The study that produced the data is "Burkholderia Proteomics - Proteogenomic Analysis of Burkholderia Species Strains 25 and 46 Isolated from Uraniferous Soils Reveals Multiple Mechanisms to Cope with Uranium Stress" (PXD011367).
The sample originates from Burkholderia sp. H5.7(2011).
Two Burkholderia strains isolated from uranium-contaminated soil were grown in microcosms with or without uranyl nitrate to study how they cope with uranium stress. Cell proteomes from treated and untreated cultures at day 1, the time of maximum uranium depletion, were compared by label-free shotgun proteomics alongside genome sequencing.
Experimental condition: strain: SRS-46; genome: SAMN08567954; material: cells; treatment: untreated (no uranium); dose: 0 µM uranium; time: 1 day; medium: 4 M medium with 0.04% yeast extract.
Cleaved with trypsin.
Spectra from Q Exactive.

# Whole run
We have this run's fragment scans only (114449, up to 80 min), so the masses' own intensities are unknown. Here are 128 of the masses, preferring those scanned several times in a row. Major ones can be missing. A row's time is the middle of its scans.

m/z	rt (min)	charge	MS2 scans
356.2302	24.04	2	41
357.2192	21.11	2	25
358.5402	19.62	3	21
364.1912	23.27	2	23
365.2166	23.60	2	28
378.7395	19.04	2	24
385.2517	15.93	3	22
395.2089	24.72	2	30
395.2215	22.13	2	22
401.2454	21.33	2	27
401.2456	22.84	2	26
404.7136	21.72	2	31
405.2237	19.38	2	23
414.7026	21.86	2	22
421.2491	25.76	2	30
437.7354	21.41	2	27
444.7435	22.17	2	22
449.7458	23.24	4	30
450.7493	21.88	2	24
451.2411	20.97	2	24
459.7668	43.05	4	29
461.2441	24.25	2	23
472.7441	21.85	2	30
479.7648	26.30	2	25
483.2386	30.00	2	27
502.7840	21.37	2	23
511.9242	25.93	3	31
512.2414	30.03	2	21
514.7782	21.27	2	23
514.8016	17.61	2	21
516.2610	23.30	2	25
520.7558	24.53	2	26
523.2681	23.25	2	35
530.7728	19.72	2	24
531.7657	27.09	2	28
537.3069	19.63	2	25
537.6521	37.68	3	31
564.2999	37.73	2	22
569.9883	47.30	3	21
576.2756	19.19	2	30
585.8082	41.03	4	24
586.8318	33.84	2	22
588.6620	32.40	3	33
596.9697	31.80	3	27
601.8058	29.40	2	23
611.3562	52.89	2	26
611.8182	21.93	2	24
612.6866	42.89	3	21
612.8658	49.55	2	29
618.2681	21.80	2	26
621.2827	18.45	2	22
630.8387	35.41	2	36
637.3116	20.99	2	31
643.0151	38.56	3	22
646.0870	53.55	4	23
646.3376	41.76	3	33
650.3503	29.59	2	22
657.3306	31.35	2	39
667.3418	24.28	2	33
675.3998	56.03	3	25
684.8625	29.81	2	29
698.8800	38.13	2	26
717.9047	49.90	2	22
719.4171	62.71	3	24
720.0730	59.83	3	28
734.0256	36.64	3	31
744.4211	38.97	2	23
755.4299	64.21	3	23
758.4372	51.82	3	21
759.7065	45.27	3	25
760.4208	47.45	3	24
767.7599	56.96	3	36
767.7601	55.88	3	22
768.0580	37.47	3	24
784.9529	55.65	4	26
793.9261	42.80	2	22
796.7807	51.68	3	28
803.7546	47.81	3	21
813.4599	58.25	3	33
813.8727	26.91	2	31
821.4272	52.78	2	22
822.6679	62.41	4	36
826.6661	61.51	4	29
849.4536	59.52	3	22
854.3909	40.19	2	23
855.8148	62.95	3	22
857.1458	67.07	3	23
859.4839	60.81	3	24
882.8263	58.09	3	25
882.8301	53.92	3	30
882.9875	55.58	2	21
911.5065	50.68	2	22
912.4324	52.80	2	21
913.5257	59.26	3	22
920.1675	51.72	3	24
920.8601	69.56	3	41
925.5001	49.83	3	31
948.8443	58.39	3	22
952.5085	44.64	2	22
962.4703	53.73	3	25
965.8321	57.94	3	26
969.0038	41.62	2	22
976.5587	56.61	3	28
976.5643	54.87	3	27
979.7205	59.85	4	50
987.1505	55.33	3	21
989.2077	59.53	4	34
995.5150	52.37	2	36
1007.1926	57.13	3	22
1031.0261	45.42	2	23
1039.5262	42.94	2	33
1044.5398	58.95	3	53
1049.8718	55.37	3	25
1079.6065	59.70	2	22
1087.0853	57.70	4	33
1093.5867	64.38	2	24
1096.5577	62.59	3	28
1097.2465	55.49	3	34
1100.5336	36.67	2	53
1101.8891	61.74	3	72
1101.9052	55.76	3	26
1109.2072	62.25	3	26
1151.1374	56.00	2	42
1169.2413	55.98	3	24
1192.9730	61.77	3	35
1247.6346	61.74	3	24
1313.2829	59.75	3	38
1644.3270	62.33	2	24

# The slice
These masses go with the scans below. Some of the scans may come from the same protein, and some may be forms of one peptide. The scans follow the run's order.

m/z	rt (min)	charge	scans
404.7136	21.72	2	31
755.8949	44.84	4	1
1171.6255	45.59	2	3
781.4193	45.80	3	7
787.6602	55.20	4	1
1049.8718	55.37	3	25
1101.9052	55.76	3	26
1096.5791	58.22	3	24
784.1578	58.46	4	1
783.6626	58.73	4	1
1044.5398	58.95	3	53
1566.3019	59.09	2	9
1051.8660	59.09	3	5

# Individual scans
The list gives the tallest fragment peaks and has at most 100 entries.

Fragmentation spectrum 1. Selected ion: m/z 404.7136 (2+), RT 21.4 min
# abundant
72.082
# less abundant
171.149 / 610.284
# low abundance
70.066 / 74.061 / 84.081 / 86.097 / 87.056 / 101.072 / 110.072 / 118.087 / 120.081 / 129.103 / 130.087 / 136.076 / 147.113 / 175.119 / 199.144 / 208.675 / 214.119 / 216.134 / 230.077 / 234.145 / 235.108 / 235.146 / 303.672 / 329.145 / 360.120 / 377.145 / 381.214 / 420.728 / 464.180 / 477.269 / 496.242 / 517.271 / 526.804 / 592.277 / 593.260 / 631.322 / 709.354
Call: VVNDFSK - confident, 99%
From: Large ribosomal subunit protein uL10 (rplJ, A0AB74D499, Burkholderia ubonensis)
Identified fragments:
72.082 → imm(V)
84.081 → imm(K-NH3)
87.056 → imm(N)
120.081 → imm(F)
129.103 → y_1-H2O
130.087 → y_1-NH3
147.113 → y_1
171.149 → a_2
199.144 → b_2
214.119 → internal VN
216.134 → y_2-H2O
230.077 → internal ND
234.145 → y_2
235.108 → internal FS
329.145 → internal VND
377.145 → internal NDF
381.214 → y_3
464.180 → internal NDFS
496.242 → y_4
592.277 → y_5-H2O
593.260 → y_5-NH3
610.284 → y_5
709.354 → y_6

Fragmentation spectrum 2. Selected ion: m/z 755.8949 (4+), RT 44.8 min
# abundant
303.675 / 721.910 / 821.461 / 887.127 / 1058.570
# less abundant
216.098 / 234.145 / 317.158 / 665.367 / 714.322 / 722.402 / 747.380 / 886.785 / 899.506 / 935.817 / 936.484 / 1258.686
Call: AGSFDGKVM[Oxidation]DQAGVQALASIPSREELLSK - fairly confident, 90%
From: Large ribosomal subunit protein uL10 (rplJ, A0AB74D499, Burkholderia ubonensis)
Identified fragments:
216.098 → b_3
234.145 → y_2
665.367 → y_12++
721.910 → y_13++
821.461 → y_15++
886.785 → y_25+++
887.127 → y_25+++ M+1
899.506 → y_17++
935.817 → y_26+++
1058.570 → y_9
1258.686 → y_11

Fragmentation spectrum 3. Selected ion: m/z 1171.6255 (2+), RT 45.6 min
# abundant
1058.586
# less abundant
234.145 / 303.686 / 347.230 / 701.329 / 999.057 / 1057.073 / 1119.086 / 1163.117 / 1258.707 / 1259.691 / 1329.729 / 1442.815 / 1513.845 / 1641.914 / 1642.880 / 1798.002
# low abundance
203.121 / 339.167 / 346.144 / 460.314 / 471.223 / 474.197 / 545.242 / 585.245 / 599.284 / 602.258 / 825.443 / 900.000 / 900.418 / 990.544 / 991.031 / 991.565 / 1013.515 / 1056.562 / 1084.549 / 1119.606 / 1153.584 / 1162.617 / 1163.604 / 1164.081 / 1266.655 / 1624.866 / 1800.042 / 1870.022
Compared with scan 2, this peptide measures about 678.31 Da lighter. Recurring here: scan 2's y_2, y_9 and y_11.
Call: VMDQAGVQALASIPSREELLSK - confident, 99%
From: Large ribosomal subunit protein uL10 (rplJ, A0AB74D499, Burkholderia ubonensis)
Identified fragments:
203.121 → a_2
234.145 → y_2
346.144 → b_3
347.230 → y_3
460.314 → y_4
474.197 → b_4
545.242 → b_5
585.245 → b_6-NH3
602.258 → b_6
701.329 → b_7
900.418 → b_9
990.544 → y_19-NH3++
999.057 → y_19++
1013.515 → b_10
1056.562 → y_20++
1057.073 → y_20++ M+1
1058.586 → y_9
1084.549 → b_11
1153.584 → b_12-H2O
1162.617 → prec-H2O++
1163.117 → prec-NH3++
1258.707 → y_11
1266.655 → b_13-H2O
1329.729 → y_12
1442.815 → y_13
1513.845 → y_14
1624.866 → b_16
1641.914 → y_15
1798.002 → y_17

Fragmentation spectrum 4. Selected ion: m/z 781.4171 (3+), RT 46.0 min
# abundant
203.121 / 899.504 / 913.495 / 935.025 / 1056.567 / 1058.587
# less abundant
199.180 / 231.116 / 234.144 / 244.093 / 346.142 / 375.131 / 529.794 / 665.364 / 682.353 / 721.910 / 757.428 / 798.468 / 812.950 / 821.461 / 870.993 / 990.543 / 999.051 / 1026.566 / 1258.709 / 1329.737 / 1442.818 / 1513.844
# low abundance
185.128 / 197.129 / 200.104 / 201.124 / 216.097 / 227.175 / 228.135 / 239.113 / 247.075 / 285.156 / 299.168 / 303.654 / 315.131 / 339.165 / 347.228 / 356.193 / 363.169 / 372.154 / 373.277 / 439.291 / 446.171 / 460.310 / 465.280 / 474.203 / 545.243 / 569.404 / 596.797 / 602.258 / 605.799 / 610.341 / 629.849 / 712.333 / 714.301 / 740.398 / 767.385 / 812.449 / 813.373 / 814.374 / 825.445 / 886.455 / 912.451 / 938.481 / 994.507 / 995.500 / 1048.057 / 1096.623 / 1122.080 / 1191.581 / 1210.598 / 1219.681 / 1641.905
The same neutral mass as scan 3, in a different charge state and at about the same time. The peaks in common include scan 3's y_9, y_11, y_12, y_13, y_14, y_15, y_19++ and y_20++.
Call: VMDQAGVQALASIPSREELLSK - confident, 99%
From: Large ribosomal subunit protein uL10 (rplJ, A0AB74D499, Burkholderia ubonensis)
Identified fragments:
185.128 → internal AL
199.180 → internal LL-CO
200.104 → internal QA
201.124 → internal SI
203.121 → a_2
216.097 → internal DQ-CO
227.175 → internal LL
228.135 → internal VQ
231.116 → b_2
234.144 → y_2
244.093 → internal DQ
247.075 → internal MD
285.156 → internal GVQ
299.168 → internal VQA
315.131 → internal DQA
346.142 → b_3
347.228 → y_3
356.193 → internal QAGV
375.131 → internal MDQ
446.171 → internal MDQA
460.310 → y_4
474.203 → b_4
529.794 → y_9++
545.243 → b_5
602.258 → b_6
629.849 → y_11++
665.364 → y_12++
721.910 → y_13++
757.428 → y_14++
812.449 → y_15-H2O++
812.950 → y_15-NH3++
821.461 → y_15++
870.993 → y_16++
899.504 → y_17++
935.025 → y_18++
990.543 → y_19-NH3++
995.500 → b_10-H2O
999.051 → y_19++
1048.057 → y_20-NH3++
1056.567 → y_20++
1058.587 → y_9
1122.080 → y_21++
1258.709 → y_11
1329.737 → y_12
1442.818 → y_13
1513.844 → y_14
1641.905 → y_15

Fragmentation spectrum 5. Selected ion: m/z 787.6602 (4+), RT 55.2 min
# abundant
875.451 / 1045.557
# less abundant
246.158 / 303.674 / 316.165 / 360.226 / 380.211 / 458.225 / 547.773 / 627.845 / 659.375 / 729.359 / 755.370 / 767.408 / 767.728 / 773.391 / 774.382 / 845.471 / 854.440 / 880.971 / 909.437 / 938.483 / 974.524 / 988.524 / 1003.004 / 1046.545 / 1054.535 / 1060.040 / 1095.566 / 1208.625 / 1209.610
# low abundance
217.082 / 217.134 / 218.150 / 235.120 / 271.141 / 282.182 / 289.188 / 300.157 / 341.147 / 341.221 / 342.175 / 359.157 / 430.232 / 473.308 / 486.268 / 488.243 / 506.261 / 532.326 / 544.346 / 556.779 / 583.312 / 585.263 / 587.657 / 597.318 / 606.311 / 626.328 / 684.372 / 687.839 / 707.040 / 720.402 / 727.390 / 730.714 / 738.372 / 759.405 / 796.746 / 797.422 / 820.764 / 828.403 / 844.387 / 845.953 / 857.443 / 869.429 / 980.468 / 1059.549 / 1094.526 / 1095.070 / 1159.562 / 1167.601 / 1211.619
Call: AVEGTPFAPLAEQM[Oxidation]TGPLIYGISEDAIAAAK - fairly confident, 90%
From: Large ribosomal subunit protein uL10 (rplJ, A0AB74D499, Burkholderia ubonensis)
Identified fragments:
218.150 → y_2
282.182 → internal APL
289.188 → y_3
300.157 → b_3
316.165 → internal PFA
360.226 → y_4
430.232 → a_5
458.225 → b_5
473.308 → y_5
544.346 → y_6
659.375 → y_7
755.370 → b_8-H2O
773.391 → b_8
845.471 → y_17++
857.443 → y_9-H2O
875.451 → y_9
988.524 → y_10
1045.557 → y_11
1208.625 → y_12

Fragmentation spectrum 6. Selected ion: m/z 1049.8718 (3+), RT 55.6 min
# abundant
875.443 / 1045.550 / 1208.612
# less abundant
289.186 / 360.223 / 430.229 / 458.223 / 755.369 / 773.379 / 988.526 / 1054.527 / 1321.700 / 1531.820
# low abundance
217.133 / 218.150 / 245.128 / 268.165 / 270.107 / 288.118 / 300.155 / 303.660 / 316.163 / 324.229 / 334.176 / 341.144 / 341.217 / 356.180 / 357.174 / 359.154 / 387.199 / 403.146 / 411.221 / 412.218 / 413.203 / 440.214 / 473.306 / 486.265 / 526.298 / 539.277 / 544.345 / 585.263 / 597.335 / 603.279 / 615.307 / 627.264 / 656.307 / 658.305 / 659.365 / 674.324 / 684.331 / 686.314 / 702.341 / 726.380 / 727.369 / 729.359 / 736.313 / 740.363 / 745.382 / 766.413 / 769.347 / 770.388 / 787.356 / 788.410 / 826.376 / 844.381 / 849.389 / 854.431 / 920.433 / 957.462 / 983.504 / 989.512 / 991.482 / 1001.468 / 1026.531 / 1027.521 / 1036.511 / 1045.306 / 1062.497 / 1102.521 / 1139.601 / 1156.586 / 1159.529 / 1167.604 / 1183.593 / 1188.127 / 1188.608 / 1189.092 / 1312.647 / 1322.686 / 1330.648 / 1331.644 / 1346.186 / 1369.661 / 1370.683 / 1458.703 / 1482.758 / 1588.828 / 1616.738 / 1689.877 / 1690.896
Same neutral mass as scan 5, in a different charge state and at about the same time. Shared peaks include scan 5's y_4, y_5, y_6, y_7, y_9, y_10, y_11 and y_12.
Call: AVEGTPFAPLAEQM[Oxidation]TGPLIYGISEDAIAAAK - confident, 99%
From: Large ribosomal subunit protein uL10 (rplJ, A0AB74D499, Burkholderia ubonensis)
Identified fragments:
217.133 → internal PF-CO
218.150 → y_2
245.128 → internal PF
268.165 → internal GPL
270.107 → internal EGT-H2O
288.118 → internal EGT
289.186 → y_3
300.155 → b_3
316.163 → internal PFA
324.229 → internal PLI
334.176 → internal IYG
357.174 → b_4
360.223 → y_4
403.146 → internal SEDA
411.221 → internal PLAE
430.229 → a_5
440.214 → b_5-H2O
458.223 → b_5
473.306 → y_5
526.298 → internal PFAPL
539.277 → internal PLAEQ
544.345 → y_6
597.335 → internal PFAPLA
659.365 → y_7
684.331 → b_7-H2O
686.314 → internal PLAEQM[Oxidation]
702.341 → b_7
745.382 → a_8
755.369 → b_8-H2O
766.413 → y_15++
773.379 → b_8
788.410 → y_8
875.443 → y_9
983.504 → b_10
988.526 → y_10
1045.550 → y_11
1139.601 → y_22++
1183.593 → b_12
1188.127 → y_23++
1208.612 → y_12
1321.700 → y_13
1458.703 → b_14
1531.820 → y_15
1588.828 → y_16
1616.738 → b_16
1689.877 → y_17

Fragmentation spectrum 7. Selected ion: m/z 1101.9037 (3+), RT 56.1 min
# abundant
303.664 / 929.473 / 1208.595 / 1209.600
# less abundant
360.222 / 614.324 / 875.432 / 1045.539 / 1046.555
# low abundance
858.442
Against scan 5, this peptide measures about 156.08 Da heavier. Shared peaks include that scan's y_4, y_9 and y_11. Shifted by that mass: scan 5's b_8 to 929.473 (b_9 here).
Call: RAVEGTPFAPLAEQM[Oxidation]TGPLIYGISEDAIAAAK - tentative, 60%
From: Large ribosomal subunit protein uL10 (rplJ, A0AB74D499, Burkholderia ubonensis), if the peptide is right
Identified fragments:
360.222 → y_4
614.324 → b_6
858.442 → b_8
875.432 → y_9
929.473 → b_9
1045.539 → y_11
1208.595 → y_12
1209.600 → y_12 M+1

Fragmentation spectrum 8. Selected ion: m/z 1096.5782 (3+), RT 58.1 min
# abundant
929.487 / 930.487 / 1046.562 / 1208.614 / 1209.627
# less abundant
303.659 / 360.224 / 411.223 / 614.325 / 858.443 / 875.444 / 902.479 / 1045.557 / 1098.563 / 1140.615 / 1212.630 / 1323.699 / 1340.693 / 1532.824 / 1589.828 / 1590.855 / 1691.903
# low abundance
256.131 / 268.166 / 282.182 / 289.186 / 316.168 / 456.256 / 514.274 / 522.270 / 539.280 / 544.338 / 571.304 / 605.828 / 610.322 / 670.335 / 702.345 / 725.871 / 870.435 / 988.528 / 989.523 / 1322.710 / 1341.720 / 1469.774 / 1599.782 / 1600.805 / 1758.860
Compared with scan 5, this peptide measures about 140.10 Da heavier. Recurring here: scan 5's y_3, y_4, y_6, y_9, y_10, y_11 and y_12.
Call: RAVEGTPFAPLAEQMTGPLIYGISEDAIAAAK - fairly confident, 90%
From: Large ribosomal subunit protein uL10 (rplJ, A0AB74D499, Burkholderia ubonensis)
Identified fragments:
256.131 → internal GTP
268.166 → internal GPL
282.182 → internal APL
289.186 → y_3
360.224 → y_4
411.223 → internal PLAE
456.256 → b_4
514.274 → y_11-H2O++
539.280 → internal PLAEQ
544.338 → y_6
605.828 → b_12++
614.325 → b_6
725.871 → b_14-NH3++
858.443 → b_8
870.435 → b_17-NH3++
875.444 → y_9
929.487 → b_9
988.528 → y_10
989.523 → y_10 M+1
1045.557 → y_11
1208.614 → y_12
1209.627 → y_12 M+1

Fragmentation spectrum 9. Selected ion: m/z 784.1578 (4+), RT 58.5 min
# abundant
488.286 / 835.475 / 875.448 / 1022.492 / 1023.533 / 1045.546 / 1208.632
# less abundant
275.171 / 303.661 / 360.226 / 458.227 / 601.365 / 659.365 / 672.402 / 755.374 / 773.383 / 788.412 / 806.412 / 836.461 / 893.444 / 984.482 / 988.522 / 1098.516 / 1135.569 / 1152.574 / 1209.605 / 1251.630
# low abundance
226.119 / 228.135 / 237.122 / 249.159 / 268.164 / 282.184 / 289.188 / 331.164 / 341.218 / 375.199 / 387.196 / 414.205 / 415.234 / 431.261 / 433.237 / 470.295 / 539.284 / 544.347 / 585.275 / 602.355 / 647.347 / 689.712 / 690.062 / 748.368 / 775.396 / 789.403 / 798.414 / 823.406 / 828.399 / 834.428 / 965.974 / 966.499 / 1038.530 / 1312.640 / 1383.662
Call: AVEGTPFAPLAEQMTGPLIYGISEDAIAAAK at M+2 - leaning, 80% or AVEGTPFAPLAEQ[Deamidated]MTGPLIYGISEDAIAAAK at M+1 - doubtful, 10%
From: Large ribosomal subunit protein uL10 (rplJ, A0AB74D499, Burkholderia ubonensis)
Identified fragments for the first candidate:
268.164 → internal GPL
282.184 → internal APL
289.188 → y_3
360.226 → y_4
458.227 → b_5
539.284 → internal PLAEQ
544.347 → y_6
659.365 → y_7
755.374 → b_8-H2O
773.383 → b_8
788.412 → y_8
836.461 → y_17-H2O++
875.448 → y_9
966.499 → y_19-NH3++
988.522 → y_10
1045.546 → y_11
1208.632 → y_12

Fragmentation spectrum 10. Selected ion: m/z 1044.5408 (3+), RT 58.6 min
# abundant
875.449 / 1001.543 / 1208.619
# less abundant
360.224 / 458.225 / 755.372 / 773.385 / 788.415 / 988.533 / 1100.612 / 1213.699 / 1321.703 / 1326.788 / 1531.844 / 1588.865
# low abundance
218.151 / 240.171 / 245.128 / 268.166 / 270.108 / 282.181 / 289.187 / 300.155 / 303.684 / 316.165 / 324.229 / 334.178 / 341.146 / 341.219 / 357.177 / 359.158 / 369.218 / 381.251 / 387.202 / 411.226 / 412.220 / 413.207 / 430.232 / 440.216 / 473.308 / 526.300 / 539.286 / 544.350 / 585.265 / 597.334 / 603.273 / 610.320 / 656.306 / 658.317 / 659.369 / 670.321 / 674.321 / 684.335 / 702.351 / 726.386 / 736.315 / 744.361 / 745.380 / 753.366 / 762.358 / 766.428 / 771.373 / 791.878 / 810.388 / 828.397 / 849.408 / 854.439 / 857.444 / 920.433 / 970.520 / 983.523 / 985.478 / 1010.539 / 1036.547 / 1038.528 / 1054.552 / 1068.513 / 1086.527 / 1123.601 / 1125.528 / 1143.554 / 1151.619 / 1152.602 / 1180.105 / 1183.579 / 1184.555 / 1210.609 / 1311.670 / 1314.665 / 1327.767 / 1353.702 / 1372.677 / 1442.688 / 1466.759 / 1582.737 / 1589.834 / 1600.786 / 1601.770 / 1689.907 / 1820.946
Against scan 6, this peptide measures about 15.99 Da lighter. Recurring here: scan 6's y_8, y_9, y_10, y_12, y_13, y_15, y_15++ and y_17. Moved by the same mass, divided by the ion's charge: that scan's b_14 to 1442.688, y_23++ to 1180.105.
Call: AVEGTPFAPLAEQMTGPLIYGISEDAIAAAK - confident, 99%
From: Large ribosomal subunit protein uL10 (rplJ, A0AB74D499, Burkholderia ubonensis)
Identified fragments:
218.151 → y_2
245.128 → internal PF
268.166 → internal GPL
282.181 → internal APL
289.187 → y_3
300.155 → b_3
316.165 → internal PFA
324.229 → internal PLI
334.178 → internal IYG
357.177 → b_4
360.224 → y_4
381.251 → internal GPLI
411.226 → internal PLAE
430.232 → a_5
440.216 → b_5-H2O
458.225 → b_5
473.308 → y_5
526.300 → internal PFAPL
539.286 → internal PLAEQ
544.350 → y_6
659.369 → y_7
670.321 → internal PLAEQM
684.335 → b_7-H2O
702.351 → b_7
755.372 → b_8-H2O
766.428 → y_15++
773.385 → b_8
788.415 → y_8
857.444 → y_9-H2O
875.449 → y_9
970.520 → y_10-H2O
983.523 → b_10
988.533 → y_10
1036.547 → b_11-H2O
1038.528 → prec-H2O+++
1054.552 → b_11
1180.105 → y_23++
1208.619 → y_12
1311.670 → b_13
1321.703 → y_13
1442.688 → b_14
1531.844 → y_15
1588.865 → y_16
1600.786 → b_16
1689.907 → y_17
1820.946 → y_18
Likely also present: ALTFDDVLLVPAFSDVLPR, charge 2, m/z 1044.58; its peaks: y_9 1001.543, y_10 1100.612, y_11 1213.699, y_12 1326.788

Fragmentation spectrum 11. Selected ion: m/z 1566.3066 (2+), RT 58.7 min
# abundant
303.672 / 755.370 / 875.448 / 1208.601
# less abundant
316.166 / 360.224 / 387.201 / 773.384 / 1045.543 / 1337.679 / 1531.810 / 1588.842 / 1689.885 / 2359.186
Same neutral mass as scan 10, in a different charge state and at about the same time. The peaks in common include scan 10's b_8, y_4, y_9, y_12, y_16 and y_17.
Call: AVEGTPFAPLAEQMTGPLIYGISEDAIAAAK - fairly confident, 90%
From: Large ribosomal subunit protein uL10 (rplJ, A0AB74D499, Burkholderia ubonensis)
Identified fragments:
360.224 → y_4
755.370 → b_8-H2O
773.384 → b_8
875.448 → y_9
1045.543 → y_11
1208.601 → y_12
1337.679 → y_26++
1531.810 → y_15
1588.842 → y_16
1689.885 → y_17
2359.186 → y_23

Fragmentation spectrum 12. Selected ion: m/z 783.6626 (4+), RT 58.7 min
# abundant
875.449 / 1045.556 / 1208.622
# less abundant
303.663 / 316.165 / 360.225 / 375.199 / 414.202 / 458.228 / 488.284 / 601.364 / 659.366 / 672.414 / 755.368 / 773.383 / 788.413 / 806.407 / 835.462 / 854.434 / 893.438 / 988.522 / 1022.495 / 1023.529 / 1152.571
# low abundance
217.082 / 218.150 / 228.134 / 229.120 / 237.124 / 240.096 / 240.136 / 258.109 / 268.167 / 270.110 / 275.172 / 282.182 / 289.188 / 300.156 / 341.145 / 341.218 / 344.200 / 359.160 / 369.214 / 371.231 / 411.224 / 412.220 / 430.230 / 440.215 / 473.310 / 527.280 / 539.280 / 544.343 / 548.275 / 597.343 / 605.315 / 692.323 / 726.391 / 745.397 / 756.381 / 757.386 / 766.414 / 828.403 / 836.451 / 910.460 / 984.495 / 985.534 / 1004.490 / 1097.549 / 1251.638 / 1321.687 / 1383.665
Same neutral mass as scan 10, at another charge and at about the same time. Recurring here: scan 10's y_6, y_7, y_8, y_9, y_10, y_12, y_13 and y_15++.
Call: AVEGTPFAPLAEQMTGPLIYGISEDAIAAAK - confident, 99%
From: Large ribosomal subunit protein uL10 (rplJ, A0AB74D499, Burkholderia ubonensis)
Identified fragments:
217.082 → internal SE
218.150 → y_2
229.120 → internal VE
240.096 → internal EQ-H2O
258.109 → internal EQ
268.167 → internal GPL
282.182 → internal APL
289.188 → y_3
300.156 → b_3
316.165 → internal PFA
360.225 → y_4
369.214 → internal TGPL
411.224 → internal PLAE
430.230 → a_5
440.215 → b_5-H2O
458.228 → b_5
473.310 → y_5
539.280 → internal PLAEQ
544.343 → y_6
597.343 → internal PFAPLA
659.366 → y_7
755.368 → b_8-H2O
766.414 → y_15++
773.383 → b_8
788.413 → y_8
836.451 → y_17-H2O++
875.449 → y_9
988.522 → y_10
1045.556 → y_11
1208.622 → y_12
1321.687 → y_13

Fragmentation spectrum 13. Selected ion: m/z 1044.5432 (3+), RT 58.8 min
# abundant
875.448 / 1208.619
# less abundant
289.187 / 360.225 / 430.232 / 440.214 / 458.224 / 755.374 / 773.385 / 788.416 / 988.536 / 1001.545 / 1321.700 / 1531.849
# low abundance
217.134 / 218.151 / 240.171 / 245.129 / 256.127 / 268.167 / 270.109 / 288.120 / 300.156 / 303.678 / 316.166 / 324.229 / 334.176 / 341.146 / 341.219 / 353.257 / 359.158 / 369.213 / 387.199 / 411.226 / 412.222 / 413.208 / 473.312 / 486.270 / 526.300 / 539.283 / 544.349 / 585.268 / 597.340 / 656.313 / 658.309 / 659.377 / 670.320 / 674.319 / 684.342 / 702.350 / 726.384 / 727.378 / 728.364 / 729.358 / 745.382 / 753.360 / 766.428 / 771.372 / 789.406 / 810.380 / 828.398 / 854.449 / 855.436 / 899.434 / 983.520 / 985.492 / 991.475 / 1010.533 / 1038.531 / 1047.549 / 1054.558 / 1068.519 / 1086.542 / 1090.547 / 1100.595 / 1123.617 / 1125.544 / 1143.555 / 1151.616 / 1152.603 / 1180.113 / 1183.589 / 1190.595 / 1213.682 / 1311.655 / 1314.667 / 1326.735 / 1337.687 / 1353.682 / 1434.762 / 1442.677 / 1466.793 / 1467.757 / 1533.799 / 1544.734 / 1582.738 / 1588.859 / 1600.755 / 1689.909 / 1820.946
The same precursor as scan 10 and at about the same time. Shared peaks include scan 10's y_12, y_13, y_15, y_15++, y_16, y_17, y_18 and y_23++.
Call: AVEGTPFAPLAEQMTGPLIYGISEDAIAAAK - confident, 98%
From: Large ribosomal subunit protein uL10 (rplJ, A0AB74D499, Burkholderia ubonensis)
Identified fragments:
217.134 → internal PF-CO
218.151 → y_2
245.129 → internal PF
256.127 → internal GTP
268.167 → internal GPL
270.109 → internal EGT-H2O
288.120 → internal EGT
289.187 → y_3
300.156 → b_3
316.166 → internal PFA
324.229 → internal PLI
334.176 → internal IYG
360.225 → y_4
369.213 → internal TGPL
411.226 → internal PLAE
430.232 → a_5
440.214 → b_5-H2O
458.224 → b_5
473.312 → y_5
526.300 → internal PFAPL
539.283 → internal PLAEQ
544.349 → y_6
597.340 → internal PFAPLA
659.377 → y_7
670.320 → internal PLAEQM
684.342 → b_7-H2O
702.350 → b_7
755.374 → b_8-H2O
766.428 → y_15++
773.385 → b_8
788.416 → y_8
875.448 → y_9
983.520 → b_10
988.536 → y_10
1038.531 → prec-H2O+++
1054.558 → b_11
1180.113 → y_23++
1183.589 → b_12
1190.595 → y_12-H2O
1208.619 → y_12
1311.655 → b_13
1321.700 → y_13
1337.687 → y_26++
1434.762 → y_14
1442.677 → b_14
1531.849 → y_15
1582.738 → b_16-H2O
1588.859 → y_16
1600.755 → b_16
1689.909 → y_17
1820.946 → y_18

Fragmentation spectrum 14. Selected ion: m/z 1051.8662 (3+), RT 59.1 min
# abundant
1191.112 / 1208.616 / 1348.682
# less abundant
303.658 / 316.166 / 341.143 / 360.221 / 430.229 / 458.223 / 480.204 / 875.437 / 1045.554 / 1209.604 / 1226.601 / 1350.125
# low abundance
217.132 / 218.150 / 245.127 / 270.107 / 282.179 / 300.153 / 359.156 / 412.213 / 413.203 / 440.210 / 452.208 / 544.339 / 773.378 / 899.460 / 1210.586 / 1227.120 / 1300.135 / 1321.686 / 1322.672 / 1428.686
Call: AVEGTPFAPLAEQMTGPLIYGISEDAIAAAK, carrying a sodium ion in place of a proton (+21.982 Da) at an undetermined site - tentative, 40%
From: Large ribosomal subunit protein uL10 (rplJ, A0AB74D499, Burkholderia ubonensis), if the peptide is right
Identified fragments:
217.132 → internal PF-CO
218.150 → y_2
245.127 → internal PF
282.179 → internal APL
300.153 → b_3
316.166 → internal PFA
360.221 → y_4
430.229 → a_5
440.210 → b_5-H2O
458.223 → b_5
544.339 → y_6
773.378 → b_8
875.437 → y_9
1045.554 → y_11
1191.112 → y_23++
1208.616 → y_12
1226.601 → y_24++
1300.135 → y_25++
1321.686 → y_13
1348.682 → y_26++

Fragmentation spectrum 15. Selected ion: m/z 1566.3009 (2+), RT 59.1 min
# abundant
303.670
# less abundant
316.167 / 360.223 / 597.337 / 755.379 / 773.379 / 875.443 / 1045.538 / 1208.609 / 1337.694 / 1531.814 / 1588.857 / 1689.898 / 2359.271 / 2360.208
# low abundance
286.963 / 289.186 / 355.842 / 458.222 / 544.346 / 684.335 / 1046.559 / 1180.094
Same precursor as scan 11 and at about the same time. The peaks in common include that scan's b_8, y_4, y_9, y_11, y_12, y_16, y_17 and y_26++.
Call: AVEGTPFAPLAEQMTGPLIYGISEDAIAAAK - fairly confident, 90%
From: Large ribosomal subunit protein uL10 (rplJ, A0AB74D499, Burkholderia ubonensis)
Identified fragments:
289.186 → y_3
316.167 → internal PFA
360.223 → y_4
458.222 → b_5
544.346 → y_6
597.337 → internal PFAPLA
684.335 → b_7-H2O
773.379 → b_8
875.443 → y_9
1045.538 → y_11
1208.609 → y_12
1337.694 → y_26++
1588.857 → y_16
1689.898 → y_17

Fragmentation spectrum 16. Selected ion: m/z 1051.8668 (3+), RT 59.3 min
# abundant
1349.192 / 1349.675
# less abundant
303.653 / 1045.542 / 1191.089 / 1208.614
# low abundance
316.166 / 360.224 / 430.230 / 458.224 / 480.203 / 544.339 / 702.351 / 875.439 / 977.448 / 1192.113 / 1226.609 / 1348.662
Call: AVEGTPFAPLAEQMTGPLIYGISEDAIAAAK with a sodium ion in place of a proton (+21.982 Da); the site is not settled - tentative, 40%
From: Large ribosomal subunit protein uL10 (rplJ, A0AB74D499, Burkholderia ubonensis), if the peptide is right
Identified fragments:
360.224 → y_4
458.224 → b_5
544.339 → y_6
702.351 → b_7
875.439 → y_9
1045.542 → y_11
1191.089 → y_23++
1208.614 → y_12
1226.609 → y_24++
1348.662 → y_26++

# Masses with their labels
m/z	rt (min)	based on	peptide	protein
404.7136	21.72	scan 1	VVNDFSK	rplJ
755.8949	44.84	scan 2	AGSFDGKVM[Oxidation]DQAGVQALASIPSREELLSK	rplJ
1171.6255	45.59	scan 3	VMDQAGVQALASIPSREELLSK	rplJ
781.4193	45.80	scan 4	VMDQAGVQALASIPSREELLSK	rplJ
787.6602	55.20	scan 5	AVEGTPFAPLAEQM[Oxidation]TGPLIYGISEDAIAAAK	rplJ
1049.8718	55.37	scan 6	AVEGTPFAPLAEQM[Oxidation]TGPLIYGISEDAIAAAK	rplJ
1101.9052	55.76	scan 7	RAVEGTPFAPLAEQM[Oxidation]TGPLIYGISEDAIAAAK (uncertain)	rplJ, if the peptide is right
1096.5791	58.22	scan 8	RAVEGTPFAPLAEQMTGPLIYGISEDAIAAAK	rplJ
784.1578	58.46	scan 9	AVEGTPFAPLAEQMTGPLIYGISEDAIAAAK at M+2 (uncertain)	rplJ
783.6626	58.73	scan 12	AVEGTPFAPLAEQMTGPLIYGISEDAIAAAK	rplJ
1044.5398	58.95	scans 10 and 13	AVEGTPFAPLAEQMTGPLIYGISEDAIAAAK	rplJ
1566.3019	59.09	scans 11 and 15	AVEGTPFAPLAEQMTGPLIYGISEDAIAAAK	rplJ
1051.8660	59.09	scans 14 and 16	AVEGTPFAPLAEQMTGPLIYGISEDAIAAAK with a sodium ion in place of a proton (+21.982 Da); the site is not settled (only a guess)	rplJ, if the peptide is right

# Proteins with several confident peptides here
- Scans 1, 2, 3, 4, 5, 6, 8, 9, 10, 11, 12, 13 and 15: 5 peptides of Large ribosomal subunit protein uL10 (rplJ, A0AB74D499, Burkholderia ubonensis). These scans cover residues 62-100 and 109-137 of its 165 residues. Scans 7, 14 and 16 may belong here too.